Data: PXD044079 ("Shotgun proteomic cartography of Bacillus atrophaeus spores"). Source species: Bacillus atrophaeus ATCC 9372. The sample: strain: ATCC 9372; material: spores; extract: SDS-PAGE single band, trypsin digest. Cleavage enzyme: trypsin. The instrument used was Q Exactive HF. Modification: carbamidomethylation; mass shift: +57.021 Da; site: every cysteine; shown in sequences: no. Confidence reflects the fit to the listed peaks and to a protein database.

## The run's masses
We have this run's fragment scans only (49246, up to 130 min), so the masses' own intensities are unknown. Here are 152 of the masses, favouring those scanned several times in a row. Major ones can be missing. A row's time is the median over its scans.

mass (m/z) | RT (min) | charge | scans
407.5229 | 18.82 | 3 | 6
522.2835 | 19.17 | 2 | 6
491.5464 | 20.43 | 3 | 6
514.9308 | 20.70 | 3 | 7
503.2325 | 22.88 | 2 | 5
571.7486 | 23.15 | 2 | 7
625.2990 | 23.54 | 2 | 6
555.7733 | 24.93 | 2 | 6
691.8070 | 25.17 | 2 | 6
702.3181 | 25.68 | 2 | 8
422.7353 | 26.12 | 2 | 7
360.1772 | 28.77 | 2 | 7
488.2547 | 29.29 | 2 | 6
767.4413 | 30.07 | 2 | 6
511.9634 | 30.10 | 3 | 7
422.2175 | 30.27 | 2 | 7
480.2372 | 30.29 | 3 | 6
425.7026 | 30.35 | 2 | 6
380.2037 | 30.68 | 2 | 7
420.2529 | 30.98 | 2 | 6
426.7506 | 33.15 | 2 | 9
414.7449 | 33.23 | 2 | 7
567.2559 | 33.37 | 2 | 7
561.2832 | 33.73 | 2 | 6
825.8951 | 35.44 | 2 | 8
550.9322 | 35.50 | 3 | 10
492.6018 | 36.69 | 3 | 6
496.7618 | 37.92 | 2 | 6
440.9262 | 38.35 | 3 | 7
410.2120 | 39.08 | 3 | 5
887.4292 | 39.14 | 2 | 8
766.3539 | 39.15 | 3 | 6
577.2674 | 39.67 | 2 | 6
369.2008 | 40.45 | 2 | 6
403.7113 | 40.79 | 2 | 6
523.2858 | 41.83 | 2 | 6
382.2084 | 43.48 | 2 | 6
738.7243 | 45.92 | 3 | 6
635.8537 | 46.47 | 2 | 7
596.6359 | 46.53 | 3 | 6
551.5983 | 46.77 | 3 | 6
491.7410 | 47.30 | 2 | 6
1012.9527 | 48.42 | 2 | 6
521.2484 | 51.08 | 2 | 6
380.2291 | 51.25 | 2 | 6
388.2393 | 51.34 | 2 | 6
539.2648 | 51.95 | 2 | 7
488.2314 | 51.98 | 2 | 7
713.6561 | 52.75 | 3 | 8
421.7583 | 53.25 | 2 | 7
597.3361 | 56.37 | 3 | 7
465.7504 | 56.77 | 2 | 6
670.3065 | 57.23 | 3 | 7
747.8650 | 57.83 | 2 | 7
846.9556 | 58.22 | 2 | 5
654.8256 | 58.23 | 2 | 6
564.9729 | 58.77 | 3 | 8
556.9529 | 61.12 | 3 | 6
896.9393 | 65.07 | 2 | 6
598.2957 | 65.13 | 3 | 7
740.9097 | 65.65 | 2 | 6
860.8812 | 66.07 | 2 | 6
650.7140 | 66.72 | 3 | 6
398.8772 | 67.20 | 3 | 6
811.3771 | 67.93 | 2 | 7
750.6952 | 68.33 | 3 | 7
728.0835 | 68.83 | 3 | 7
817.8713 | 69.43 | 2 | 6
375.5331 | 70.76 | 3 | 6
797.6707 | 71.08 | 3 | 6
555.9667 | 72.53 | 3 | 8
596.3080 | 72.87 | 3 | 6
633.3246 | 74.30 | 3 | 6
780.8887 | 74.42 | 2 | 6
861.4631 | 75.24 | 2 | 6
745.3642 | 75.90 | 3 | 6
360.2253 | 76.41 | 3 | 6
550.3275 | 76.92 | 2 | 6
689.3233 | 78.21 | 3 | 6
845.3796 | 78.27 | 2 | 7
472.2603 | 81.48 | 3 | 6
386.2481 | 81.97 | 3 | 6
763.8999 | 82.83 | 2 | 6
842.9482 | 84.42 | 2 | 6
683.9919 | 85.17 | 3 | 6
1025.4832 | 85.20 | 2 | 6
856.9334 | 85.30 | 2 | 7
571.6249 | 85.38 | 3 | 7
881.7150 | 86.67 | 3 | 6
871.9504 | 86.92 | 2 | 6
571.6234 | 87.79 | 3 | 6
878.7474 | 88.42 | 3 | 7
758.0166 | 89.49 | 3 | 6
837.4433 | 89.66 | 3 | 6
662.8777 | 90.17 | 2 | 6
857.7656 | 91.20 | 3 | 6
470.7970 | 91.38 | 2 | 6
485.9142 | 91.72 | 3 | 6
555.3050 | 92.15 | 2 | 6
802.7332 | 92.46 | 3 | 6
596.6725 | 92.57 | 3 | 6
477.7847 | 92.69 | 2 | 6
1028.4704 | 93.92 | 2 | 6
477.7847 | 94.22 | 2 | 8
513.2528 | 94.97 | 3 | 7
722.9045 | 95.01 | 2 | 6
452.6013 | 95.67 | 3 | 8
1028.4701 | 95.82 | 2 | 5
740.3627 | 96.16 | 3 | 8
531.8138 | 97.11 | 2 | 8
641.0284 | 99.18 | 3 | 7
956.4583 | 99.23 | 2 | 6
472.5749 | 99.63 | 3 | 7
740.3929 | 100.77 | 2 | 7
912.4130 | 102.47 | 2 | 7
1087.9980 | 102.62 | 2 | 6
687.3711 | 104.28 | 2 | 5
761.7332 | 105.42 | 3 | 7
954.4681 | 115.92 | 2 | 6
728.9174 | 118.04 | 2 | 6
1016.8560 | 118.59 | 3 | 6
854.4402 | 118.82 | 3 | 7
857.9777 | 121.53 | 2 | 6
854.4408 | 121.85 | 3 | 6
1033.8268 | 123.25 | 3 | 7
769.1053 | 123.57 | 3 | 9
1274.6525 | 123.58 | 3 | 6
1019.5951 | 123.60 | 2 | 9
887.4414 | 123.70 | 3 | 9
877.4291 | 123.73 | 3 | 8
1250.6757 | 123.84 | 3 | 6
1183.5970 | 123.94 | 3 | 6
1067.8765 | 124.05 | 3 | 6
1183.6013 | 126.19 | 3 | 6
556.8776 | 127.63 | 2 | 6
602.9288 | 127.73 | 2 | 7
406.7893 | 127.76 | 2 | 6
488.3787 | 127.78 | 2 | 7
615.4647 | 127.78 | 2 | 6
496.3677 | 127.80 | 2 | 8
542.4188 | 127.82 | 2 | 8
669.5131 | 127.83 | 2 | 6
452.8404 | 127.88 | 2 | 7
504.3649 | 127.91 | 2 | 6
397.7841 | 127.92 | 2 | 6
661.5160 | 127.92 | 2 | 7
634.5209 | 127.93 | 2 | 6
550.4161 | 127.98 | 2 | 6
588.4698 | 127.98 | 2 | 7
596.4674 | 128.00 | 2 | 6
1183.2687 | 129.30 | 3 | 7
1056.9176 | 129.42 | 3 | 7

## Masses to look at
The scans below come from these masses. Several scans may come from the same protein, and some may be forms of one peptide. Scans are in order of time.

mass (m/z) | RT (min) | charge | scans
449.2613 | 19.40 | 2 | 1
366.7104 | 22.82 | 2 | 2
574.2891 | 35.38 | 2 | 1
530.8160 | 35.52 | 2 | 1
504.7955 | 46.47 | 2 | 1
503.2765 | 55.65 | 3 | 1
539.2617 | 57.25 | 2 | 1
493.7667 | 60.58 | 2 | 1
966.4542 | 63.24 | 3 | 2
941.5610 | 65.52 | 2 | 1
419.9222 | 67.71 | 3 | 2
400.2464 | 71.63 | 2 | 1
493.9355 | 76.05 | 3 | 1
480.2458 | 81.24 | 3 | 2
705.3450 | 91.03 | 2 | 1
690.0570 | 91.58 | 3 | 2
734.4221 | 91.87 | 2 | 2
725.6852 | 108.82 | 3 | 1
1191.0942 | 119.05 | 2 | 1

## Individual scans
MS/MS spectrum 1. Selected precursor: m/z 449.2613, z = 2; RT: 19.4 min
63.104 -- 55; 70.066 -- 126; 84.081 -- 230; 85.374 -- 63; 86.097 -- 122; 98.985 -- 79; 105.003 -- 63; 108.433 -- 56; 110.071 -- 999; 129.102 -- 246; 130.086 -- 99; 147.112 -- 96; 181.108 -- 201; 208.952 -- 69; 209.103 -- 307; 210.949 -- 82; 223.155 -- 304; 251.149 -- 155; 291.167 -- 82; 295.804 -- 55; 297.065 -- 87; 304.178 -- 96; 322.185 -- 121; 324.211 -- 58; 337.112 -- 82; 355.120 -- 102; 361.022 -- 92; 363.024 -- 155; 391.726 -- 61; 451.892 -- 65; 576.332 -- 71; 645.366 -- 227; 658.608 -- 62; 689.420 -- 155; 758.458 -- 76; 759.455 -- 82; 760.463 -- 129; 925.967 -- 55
Fragment matches:
84.08 Imm-K-17
86.10 Imm-L/I
110.07 Imm-H
129.10 y1-18
130.09 y1-17
147.11 y1
181.11 a2
209.10 b2
291.17 y3
304.18 b6^2
322.19 b3
576.33 y6
689.42 y7
760.46 y8
Peptide: HALITAGSK
Est. probability: 99%
Source protein: 3-ketoacyl-(Acyl-carrier-protein) reductase (fabG, A0ABM5LZX1)

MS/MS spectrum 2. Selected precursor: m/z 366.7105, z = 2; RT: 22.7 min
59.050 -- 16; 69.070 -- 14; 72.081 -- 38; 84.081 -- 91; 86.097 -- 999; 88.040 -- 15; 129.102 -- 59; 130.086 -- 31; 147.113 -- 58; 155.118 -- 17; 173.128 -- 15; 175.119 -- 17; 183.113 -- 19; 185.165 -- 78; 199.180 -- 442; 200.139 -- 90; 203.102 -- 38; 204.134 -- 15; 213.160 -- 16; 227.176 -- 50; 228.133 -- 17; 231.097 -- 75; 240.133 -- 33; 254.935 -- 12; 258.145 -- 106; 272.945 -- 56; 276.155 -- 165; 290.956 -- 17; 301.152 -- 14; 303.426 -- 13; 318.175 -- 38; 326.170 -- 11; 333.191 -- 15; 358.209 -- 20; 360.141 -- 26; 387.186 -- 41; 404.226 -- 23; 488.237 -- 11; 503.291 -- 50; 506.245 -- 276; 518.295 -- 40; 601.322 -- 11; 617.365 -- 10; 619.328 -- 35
Fragment matches:
86.10 Imm-L/I
173.13 a2
175.12 y1
183.11 b2-18
240.13 b3-18
258.15 b3
601.32 y6-18
619.33 y6
Peptide: LSGGSRR
Est. probability: 80%

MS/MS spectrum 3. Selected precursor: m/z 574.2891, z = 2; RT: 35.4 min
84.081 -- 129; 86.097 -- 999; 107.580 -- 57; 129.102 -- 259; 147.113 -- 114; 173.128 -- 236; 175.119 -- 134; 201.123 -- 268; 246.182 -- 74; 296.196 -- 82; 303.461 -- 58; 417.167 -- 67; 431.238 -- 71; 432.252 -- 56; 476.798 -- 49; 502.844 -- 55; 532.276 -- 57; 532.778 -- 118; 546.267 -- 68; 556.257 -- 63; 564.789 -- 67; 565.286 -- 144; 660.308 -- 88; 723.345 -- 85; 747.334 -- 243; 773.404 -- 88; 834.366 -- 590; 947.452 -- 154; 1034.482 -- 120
Fragment matches:
86.10 Imm-L/I
173.13 a2
175.12 y1
201.12 b2
296.20 b3-18
431.24 y3
546.27 y4
565.29 precursor-18^2
660.31 y5
747.33 y6
834.37 y7
947.45 y8
1034.48 y9
Peptide: LSLSSNDQQR
Est. probability: 99%
Source protein: YtzC (BATR1942_13010, A0ABM5M088)

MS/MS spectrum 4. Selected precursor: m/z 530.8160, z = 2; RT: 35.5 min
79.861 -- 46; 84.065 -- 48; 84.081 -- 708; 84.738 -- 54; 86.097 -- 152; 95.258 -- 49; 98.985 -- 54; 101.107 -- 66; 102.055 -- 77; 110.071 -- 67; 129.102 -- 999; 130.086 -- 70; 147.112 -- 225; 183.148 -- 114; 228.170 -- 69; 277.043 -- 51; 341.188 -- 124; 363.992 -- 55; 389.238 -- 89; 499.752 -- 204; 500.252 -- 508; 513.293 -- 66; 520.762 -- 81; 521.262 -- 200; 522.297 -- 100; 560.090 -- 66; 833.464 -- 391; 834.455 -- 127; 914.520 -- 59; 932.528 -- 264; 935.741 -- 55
Fragment matches:
84.08 Imm-K-17
86.10 Imm-L/I
101.11 a1
102.06 Imm-E
129.10 y1-18
130.09 y1-17
147.11 y1
228.17 b2
389.24 y3
522.30 precursor-17^2
833.46 y7
914.52 b8
932.53 y8
Peptide: KVTETLLEK
Est. probability: 99%
Source protein: 3-ketoacyl-(Acyl-carrier-protein) reductase (fabG, A0ABM5LZX1)

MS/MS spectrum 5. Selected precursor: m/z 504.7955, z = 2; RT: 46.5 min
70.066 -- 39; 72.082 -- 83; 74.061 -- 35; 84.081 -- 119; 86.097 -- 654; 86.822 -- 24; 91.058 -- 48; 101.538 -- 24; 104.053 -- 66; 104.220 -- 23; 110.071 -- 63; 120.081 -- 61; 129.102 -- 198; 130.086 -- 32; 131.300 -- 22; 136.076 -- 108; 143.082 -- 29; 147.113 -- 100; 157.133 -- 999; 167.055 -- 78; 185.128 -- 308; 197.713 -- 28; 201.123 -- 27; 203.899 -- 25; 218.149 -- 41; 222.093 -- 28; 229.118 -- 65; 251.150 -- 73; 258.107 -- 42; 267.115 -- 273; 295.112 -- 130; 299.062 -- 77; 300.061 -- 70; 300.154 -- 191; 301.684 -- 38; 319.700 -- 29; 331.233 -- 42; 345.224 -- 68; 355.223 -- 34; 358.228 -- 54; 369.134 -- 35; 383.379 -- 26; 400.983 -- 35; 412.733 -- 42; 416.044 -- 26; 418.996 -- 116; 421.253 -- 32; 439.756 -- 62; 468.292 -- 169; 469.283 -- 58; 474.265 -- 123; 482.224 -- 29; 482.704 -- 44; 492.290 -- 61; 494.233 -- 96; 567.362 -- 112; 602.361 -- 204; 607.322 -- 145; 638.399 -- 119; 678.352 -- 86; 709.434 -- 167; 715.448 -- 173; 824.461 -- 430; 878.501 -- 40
Fragment matches:
72.08 Imm-V
84.08 Imm-K-17
86.10 Imm-L/I
110.07 Imm-H
129.10 y1-18
130.09 y1-17
143.08 int. AA
147.11 y1
157.13 a2
185.13 b2
201.12 y2-17
218.15 y2
229.12 int. LD
251.15 int. HL
258.11 int. DAA
300.15 b3
319.70 y6^2
331.23 y3
355.22 y7^2
412.73 y8^2
421.25 int. AVHL
468.29 y4
469.28 y9^2
567.36 y5
638.40 y6
678.35 b7
709.43 y7
824.46 y8
Peptide: ALDAAVHLAK
Est. probability: 99%
Source protein: Universal stress protein (BATR1942_17650, A0ABM5M2S6)
Further peaks fit a co-eluting peptide: MYLKEIGR, 2+, precursor 505.28. Ions: b2 295.11, y3 345.22, y4 474.27, y5 602.36, y6 715.45

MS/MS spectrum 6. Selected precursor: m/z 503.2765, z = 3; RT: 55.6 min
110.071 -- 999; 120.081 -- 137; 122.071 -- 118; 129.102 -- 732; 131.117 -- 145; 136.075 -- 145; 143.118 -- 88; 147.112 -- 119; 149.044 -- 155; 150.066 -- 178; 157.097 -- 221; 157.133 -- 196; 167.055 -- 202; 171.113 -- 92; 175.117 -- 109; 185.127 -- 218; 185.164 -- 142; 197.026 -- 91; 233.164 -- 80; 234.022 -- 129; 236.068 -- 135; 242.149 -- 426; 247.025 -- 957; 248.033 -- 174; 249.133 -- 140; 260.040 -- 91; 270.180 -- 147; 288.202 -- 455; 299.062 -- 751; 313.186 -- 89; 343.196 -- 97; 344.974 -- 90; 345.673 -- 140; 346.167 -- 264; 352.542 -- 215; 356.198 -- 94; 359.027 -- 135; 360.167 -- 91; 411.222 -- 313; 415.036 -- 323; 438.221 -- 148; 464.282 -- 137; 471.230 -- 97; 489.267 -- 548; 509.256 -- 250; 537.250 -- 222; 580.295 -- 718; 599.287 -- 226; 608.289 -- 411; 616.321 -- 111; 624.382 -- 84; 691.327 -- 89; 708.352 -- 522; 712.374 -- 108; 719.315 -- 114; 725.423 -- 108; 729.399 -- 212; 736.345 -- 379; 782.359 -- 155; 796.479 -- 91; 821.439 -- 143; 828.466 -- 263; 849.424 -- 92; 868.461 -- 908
Fragment matches:
136.08 Imm-Y
157.13 a2
175.12 y1
185.13 b2
288.20 y2
782.36 y6
Peptide: IAAVTAAKYDTDIR
Est. probability: 90%
Source protein: Pyrrolidone-carboxylate peptidase (pcp, A0ABM5M421)

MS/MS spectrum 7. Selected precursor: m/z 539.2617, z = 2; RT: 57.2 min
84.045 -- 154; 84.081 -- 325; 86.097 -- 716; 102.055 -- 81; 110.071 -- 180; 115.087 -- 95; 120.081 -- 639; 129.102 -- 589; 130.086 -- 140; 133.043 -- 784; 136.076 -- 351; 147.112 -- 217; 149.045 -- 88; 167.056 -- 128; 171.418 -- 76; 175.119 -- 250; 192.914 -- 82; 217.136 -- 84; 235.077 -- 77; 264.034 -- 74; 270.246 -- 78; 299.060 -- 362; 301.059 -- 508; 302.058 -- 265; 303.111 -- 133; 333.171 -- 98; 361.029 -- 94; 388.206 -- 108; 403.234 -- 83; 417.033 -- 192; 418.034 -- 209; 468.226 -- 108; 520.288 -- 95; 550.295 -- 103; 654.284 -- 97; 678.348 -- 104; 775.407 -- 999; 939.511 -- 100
Fragment matches:
84.05 Imm-Q-17
86.10 Imm-L/I
115.09 a2
120.08 Imm-F
133.04 Imm-C(cam)
175.12 y1
303.11 b3
388.21 y6^2
403.23 y3
468.23 y7^2
550.30 y4
678.35 y5
775.41 y6
Peptide: AACPQFLDR
Est. probability: 99%
Source protein: 3-ketoacyl-(Acyl-carrier-protein) reductase (fabG, A0ABM5LZX1)

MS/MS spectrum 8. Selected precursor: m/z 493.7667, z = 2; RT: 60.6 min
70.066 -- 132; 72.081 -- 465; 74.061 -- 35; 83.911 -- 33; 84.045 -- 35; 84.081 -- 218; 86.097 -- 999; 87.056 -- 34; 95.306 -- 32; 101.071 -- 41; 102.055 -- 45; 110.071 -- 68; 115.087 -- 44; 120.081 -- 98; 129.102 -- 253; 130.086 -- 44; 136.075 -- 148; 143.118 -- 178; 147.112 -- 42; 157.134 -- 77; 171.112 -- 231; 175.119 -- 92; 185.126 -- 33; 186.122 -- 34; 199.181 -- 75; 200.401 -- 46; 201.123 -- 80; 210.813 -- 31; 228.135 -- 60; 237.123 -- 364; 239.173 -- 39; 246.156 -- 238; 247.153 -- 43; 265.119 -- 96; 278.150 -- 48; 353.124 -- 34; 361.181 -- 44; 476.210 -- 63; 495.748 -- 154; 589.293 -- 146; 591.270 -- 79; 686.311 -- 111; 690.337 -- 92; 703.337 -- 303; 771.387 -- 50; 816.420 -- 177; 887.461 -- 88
Fragment matches:
72.08 Imm-V
86.10 Imm-L/I
87.06 Imm-N
143.12 a2
157.13 int. AI-28
171.11 b2
175.12 y1
185.13 int. AI
228.14 int. IN
246.16 y2
361.18 y3
476.21 y4
589.29 y5
686.31 y6-17
703.34 y6
816.42 y7
887.46 y8
Peptide: VAINLDDAR
Est. probability: 99%
Source protein: Pyrrolidone-carboxylate peptidase (pcp, A0ABM5M421)

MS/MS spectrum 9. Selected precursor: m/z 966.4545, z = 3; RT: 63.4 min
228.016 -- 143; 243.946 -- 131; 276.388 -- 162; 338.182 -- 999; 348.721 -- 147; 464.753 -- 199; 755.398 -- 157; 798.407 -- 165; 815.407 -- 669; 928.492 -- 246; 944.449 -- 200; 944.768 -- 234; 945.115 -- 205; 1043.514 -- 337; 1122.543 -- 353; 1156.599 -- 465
Fragment matches: no ion series assigned
Peptide: no confident match

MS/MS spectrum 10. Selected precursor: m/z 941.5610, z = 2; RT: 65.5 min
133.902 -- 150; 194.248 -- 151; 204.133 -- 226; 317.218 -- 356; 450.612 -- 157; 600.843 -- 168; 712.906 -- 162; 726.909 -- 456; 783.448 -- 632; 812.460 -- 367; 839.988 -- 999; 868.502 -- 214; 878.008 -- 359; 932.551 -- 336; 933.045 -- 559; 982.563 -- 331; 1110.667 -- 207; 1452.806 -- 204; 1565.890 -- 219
Fragment matches: no ion series assigned
Peptide: none found

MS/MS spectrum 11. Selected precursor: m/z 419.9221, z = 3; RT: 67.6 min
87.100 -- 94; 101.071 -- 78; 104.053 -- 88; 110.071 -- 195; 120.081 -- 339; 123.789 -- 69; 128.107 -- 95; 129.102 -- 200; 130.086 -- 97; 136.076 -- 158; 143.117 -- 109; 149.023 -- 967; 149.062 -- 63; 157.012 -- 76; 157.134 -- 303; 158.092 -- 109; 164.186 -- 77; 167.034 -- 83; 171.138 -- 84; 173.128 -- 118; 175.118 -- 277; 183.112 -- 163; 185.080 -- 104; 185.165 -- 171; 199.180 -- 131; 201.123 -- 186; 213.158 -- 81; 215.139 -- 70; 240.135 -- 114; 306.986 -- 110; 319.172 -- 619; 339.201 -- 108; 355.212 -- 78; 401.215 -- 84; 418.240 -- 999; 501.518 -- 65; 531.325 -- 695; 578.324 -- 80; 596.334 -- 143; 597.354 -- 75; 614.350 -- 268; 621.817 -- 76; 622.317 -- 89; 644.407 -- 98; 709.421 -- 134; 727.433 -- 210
Fragment matches:
158.09 y1-17
173.13 int. SL-28
175.12 y1
183.11 int. SL-18
185.17 int. IV-28
201.12 int. SL
213.16 int. IV
240.14 b2-18
319.17 y3
355.21 b7-18^2
401.22 y4-17
418.24 y4
531.33 y5
596.33 b6-18
614.35 b6
644.41 y6
709.42 b7-18
727.43 b7
Peptide: EKGVSLIIVGSR
Est. probability: 90%
Source protein: Universal stress protein (BATR1942_17650, A0ABM5M2S6)

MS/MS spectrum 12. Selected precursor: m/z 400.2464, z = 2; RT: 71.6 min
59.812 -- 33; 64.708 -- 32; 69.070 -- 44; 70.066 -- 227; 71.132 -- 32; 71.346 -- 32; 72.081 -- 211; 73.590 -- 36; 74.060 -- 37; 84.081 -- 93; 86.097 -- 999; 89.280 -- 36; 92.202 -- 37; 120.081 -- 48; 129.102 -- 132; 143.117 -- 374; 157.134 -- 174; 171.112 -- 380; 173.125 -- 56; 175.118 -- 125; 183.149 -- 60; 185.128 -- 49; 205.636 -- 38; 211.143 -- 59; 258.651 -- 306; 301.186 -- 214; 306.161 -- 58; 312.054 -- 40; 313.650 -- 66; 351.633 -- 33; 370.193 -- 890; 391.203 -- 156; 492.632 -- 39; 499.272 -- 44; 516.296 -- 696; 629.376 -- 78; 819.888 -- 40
Fragment matches:
70.07 Imm-P
72.08 Imm-V
86.10 Imm-L/I
143.12 a2
171.11 b2
175.12 y1
183.15 int. IP-28
211.14 int. IP
258.65 y4^2
306.16 y2
499.27 y4-17
516.30 y4
629.38 y5
Peptide: AVIPIMR
Est. probability: 95%
Source protein: 3-ketoacyl-(Acyl-carrier-protein) reductase (fabG, A0ABM5LZX1)

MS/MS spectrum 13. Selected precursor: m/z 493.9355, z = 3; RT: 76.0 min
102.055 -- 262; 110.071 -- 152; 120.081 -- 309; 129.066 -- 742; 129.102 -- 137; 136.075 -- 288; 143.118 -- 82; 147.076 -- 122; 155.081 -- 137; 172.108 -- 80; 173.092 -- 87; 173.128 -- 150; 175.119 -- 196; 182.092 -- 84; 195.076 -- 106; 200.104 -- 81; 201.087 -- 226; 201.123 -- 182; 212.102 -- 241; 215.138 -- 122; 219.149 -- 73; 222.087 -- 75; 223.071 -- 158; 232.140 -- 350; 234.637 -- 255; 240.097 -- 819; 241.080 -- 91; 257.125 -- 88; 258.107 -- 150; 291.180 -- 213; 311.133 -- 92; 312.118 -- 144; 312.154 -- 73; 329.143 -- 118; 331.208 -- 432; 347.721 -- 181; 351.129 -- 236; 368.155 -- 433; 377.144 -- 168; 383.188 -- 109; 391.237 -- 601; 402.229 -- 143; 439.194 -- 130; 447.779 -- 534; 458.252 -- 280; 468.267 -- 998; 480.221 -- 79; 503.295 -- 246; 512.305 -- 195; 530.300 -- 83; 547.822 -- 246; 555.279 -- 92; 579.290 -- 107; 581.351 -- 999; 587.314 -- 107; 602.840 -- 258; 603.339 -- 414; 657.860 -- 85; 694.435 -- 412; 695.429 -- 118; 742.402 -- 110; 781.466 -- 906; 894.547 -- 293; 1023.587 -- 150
Fragment matches:
102.06 a1
110.07 Imm-H
172.11 int. QA-28
173.09 int. AE-28
173.13 int. LS-28
175.12 y1
200.10 int. QA
201.09 int. AE
201.12 int. LS
232.14 y2
234.64 y4^2
240.10 b2-18
241.08 b2-17
257.13 int. QQ
258.11 b2
291.18 y5^2
311.13 int. QAE-18
329.14 int. QAE
331.21 y3
347.72 y6^2
368.16 b3-18
391.24 y7^2
439.19 b4-18
447.78 y8^2
468.27 y4
503.30 y9-18^2
512.31 y9^2
547.82 y10^2
581.35 y5
602.84 y11-18^2
603.34 y11-17^2
694.44 y6
781.47 y7
894.55 y8
1023.59 y9
Peptide: EQQAELSILHVGR
Est. probability: 99%
Source protein: Universal stress protein (BATR1942_17650, A0ABM5M2S6)

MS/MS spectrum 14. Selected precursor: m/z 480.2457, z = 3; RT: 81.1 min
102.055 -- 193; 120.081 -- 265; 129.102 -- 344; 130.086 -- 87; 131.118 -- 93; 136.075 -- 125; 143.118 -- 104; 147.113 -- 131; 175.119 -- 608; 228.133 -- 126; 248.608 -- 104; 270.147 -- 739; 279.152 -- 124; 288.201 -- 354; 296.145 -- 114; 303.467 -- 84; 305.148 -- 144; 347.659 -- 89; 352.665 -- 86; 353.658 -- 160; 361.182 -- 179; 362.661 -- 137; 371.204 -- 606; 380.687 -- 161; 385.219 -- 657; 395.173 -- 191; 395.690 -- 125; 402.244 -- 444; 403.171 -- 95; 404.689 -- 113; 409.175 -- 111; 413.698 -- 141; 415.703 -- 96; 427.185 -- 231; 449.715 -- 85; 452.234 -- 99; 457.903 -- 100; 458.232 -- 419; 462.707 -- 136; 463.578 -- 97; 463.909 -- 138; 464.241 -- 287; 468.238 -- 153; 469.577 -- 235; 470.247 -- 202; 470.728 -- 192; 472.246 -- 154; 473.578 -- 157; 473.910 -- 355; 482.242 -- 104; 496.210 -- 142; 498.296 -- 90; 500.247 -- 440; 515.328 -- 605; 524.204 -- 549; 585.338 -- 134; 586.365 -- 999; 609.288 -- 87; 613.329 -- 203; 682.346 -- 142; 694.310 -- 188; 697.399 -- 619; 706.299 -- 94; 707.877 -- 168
Fragment matches: no ion series assigned
Peptide: unknown

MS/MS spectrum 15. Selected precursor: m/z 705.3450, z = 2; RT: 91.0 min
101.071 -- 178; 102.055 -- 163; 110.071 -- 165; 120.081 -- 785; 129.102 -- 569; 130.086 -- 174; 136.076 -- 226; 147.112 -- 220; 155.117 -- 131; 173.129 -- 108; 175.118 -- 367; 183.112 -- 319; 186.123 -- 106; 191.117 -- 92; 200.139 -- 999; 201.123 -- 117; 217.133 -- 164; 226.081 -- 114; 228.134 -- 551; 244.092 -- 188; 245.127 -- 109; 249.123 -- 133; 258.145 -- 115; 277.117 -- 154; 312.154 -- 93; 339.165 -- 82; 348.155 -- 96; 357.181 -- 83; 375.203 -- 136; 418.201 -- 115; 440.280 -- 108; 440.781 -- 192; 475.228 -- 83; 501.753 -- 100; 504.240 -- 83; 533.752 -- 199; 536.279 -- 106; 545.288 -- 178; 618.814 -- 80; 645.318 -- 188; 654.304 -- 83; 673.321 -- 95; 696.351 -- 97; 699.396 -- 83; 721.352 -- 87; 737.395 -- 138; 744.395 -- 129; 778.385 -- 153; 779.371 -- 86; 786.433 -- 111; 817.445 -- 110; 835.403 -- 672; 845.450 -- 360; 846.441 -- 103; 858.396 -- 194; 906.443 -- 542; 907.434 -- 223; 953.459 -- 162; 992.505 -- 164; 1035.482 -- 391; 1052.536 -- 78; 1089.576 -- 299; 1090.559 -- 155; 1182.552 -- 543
Fragment matches:
101.07 Imm-Q
102.06 Imm-E
120.08 Imm-F
175.12 y1
200.14 a2
228.13 b2
244.09 int. QD
249.12 int. FE-28
277.12 int. FE
348.16 int. FEA
375.20 b3
418.20 y3
504.24 b4
721.35 y6
778.39 y7
835.40 y8
906.44 y9
1035.48 y10
1182.55 y11
Peptide: NIFEAGGGFVQDR
Est. probability: 99%
Source protein: Deoxyadenosine/deoxycytidine kinase (BATR1942_18680, A0ABM5M3I4)

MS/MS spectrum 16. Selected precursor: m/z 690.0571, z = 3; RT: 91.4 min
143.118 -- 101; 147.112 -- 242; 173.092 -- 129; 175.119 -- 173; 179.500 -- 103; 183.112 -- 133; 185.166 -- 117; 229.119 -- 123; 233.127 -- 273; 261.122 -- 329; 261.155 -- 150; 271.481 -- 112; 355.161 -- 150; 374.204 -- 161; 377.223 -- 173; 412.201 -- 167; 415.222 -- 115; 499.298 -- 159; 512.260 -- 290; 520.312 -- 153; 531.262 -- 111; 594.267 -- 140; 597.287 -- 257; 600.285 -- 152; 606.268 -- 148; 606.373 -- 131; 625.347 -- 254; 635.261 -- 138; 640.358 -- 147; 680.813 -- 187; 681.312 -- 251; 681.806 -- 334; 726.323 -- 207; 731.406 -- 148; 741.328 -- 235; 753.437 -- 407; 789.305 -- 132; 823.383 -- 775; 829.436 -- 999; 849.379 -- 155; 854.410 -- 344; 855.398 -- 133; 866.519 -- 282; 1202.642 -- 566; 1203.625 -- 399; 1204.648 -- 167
Fragment matches:
147.11 y1
261.16 y2
355.16 int. PEQ
374.20 int. IPY
377.22 b7^2
415.22 y7^2
753.44 b7
829.44 y7
866.52 b8
1202.64 y10
Peptide: IKGGFIHIPYIPEQTLNK
Est. probability: 90%
Source protein: Pyrrolidone-carboxylate peptidase (pcp, A0ABM5M421)

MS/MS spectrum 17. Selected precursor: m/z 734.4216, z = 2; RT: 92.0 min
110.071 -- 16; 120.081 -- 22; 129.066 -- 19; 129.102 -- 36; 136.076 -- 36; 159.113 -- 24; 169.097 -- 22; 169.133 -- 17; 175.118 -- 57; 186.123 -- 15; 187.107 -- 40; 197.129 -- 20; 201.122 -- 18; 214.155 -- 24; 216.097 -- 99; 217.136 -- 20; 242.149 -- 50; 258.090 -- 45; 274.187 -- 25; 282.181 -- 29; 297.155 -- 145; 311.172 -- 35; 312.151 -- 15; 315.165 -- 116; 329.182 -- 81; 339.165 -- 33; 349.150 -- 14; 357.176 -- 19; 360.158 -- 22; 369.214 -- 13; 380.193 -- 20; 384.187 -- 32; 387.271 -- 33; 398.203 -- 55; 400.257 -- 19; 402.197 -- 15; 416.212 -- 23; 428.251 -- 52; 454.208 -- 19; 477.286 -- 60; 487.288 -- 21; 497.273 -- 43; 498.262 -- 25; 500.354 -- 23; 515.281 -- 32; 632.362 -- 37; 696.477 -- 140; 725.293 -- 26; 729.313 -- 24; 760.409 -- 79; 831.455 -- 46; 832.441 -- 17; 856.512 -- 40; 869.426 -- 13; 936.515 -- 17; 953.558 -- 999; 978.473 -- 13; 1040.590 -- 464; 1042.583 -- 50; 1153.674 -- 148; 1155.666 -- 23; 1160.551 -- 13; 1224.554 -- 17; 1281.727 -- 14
Fragment matches:
159.11 a2
169.10 b2-18
169.13 int. PV-28
175.12 y1
187.11 b2
197.13 int. PV
201.12 int. LS
214.16 int. QL-28
216.10 int. SQ
242.15 int. QL
258.09 int. PC
274.19 y2
297.16 b3-18
311.17 int. SQL-18
315.17 b3
329.18 int. SQL
387.27 y3
400.26 a4
416.21 int. SQLS
428.25 b4
454.21 int. PCPV
477.29 y8^2
487.29 a5
497.27 b5-18
500.35 y4
515.28 b5
632.36 y11-18^2
696.48 y6
856.51 y7
953.56 y8
1040.59 y9
1153.67 y10
1281.73 y11
Peptide: VSQLSPCPVLIVR
Est. probability: 99%
Source protein: Universal stress protein (BATR1942_17650, A0ABM5M2S6)

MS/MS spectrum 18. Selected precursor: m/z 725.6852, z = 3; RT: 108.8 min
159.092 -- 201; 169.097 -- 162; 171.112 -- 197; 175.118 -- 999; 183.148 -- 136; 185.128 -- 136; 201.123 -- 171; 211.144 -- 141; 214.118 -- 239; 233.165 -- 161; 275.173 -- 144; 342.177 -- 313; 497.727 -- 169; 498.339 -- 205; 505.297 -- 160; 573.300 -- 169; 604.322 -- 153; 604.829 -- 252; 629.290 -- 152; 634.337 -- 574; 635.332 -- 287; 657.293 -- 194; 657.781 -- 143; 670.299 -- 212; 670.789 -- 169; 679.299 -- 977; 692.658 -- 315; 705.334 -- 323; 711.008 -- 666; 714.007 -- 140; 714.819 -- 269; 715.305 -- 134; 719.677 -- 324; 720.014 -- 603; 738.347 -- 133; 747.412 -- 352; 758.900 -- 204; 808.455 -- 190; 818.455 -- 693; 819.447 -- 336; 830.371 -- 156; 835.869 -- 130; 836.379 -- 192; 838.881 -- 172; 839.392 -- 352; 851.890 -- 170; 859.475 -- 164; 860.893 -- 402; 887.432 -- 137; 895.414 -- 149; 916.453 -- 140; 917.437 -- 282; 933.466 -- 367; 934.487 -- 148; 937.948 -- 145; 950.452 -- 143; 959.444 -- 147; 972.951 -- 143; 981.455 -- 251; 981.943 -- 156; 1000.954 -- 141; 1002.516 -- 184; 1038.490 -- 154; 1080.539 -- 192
Fragment matches: no ion series assigned
Peptide: unassigned

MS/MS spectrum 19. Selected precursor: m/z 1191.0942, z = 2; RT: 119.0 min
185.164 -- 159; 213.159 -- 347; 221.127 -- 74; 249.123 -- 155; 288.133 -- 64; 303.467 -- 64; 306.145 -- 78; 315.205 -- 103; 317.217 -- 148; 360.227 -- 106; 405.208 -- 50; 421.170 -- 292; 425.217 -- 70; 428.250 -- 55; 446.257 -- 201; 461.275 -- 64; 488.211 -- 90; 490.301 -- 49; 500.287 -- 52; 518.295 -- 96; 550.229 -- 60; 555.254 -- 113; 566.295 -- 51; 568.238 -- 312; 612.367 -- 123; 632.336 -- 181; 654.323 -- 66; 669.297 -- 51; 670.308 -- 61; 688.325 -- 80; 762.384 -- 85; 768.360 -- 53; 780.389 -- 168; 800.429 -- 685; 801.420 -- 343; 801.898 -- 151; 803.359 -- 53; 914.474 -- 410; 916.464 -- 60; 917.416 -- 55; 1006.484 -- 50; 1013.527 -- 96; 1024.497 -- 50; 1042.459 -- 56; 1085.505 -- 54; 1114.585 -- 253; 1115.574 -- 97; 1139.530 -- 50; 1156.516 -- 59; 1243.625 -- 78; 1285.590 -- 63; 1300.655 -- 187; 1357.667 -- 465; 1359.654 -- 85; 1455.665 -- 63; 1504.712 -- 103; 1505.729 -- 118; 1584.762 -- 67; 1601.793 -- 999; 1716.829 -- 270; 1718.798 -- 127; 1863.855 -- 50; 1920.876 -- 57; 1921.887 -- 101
Fragment matches:
185.16 a2
213.16 b2
221.13 int. FT-28
249.12 int. FT
288.13 int. FTG-18
306.15 int. FTG
317.22 y3
360.23 b3
421.17 int. TGFD
428.25 y4-18
446.26 y4
461.28 b4
488.21 int. PFGGE
490.30 a5
500.29 b5-18
518.30 b5
555.25 int. PAWEA
632.34 y5
654.32 int. PAWEAV
762.38 b7-18
780.39 b7
800.43 y7
914.47 y8
1006.48 b9-18
1013.53 y9
1024.50 b9
1114.59 y10
1243.63 y11
1300.66 y12
1357.67 y13
1584.76 y15-17
1601.79 y15
1716.83 y16
1863.86 y17
1920.88 y18
1921.89 y18 13C
Peptide: VLFTGFDPFGGETVNPAWEAVK
Est. probability: 99%
Source protein: Pyrrolidone-carboxylate peptidase (pcp, A0ABM5M421)

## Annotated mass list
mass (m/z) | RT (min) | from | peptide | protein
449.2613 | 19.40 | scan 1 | HALITAGSK | fabG
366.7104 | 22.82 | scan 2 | LSGGSRR (uncertain) | -
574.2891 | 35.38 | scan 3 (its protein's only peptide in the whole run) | LSLSSNDQQR | YtzC (A0ABM5M088) (rests on one peptide)
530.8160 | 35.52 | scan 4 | KVTETLLEK | fabG
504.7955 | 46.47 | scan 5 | ALDAAVHLAK | Universal stress protein (A0ABM5M2S6)
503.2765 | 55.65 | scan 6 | IAAVTAAKYDTDIR | pcp
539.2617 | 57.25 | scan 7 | AACPQFLDR | fabG
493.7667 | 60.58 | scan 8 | VAINLDDAR | pcp
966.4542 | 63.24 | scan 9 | unknown | -
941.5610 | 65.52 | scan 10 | unknown | -
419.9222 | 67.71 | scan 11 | EKGVSLIIVGSR | Universal stress protein (A0ABM5M2S6)
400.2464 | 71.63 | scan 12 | AVIPIMR | fabG
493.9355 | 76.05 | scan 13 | EQQAELSILHVGR | Universal stress protein (A0ABM5M2S6)
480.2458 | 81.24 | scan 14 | unknown | -
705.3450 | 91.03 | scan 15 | NIFEAGGGFVQDR | Deoxyadenosine/deoxycytidine kinase (A0ABM5M3I4)
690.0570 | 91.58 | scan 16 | IKGGFIHIPYIPEQTLNK | pcp
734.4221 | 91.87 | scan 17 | VSQLSPCPVLIVR | Universal stress protein (A0ABM5M2S6)
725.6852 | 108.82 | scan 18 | unknown | -
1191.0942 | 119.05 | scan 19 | VLFTGFDPFGGETVNPAWEAVK | pcp

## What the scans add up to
- Scans 1, 4, 7 and 12: 4 peptides of 3-ketoacyl-(Acyl-carrier-protein) reductase (fabG, A0ABM5LZX1). These scans cover residues 3-11, 16-24, 44-52 and 122-128 of its 255 residues.
- Scans 5, 11, 13 and 17: 4 peptides of Universal stress protein (BATR1942_17650, A0ABM5M2S6). These scans cover residues 18-40, 108-119 and 136-148 of its 148 residues.
- Scans 6, 8, 16 and 19: 4 peptides of Pyrrolidone-carboxylate peptidase (pcp, A0ABM5M421). These scans cover residues 5-26, 83-91, 162-179 and 195-208 of its 215 residues.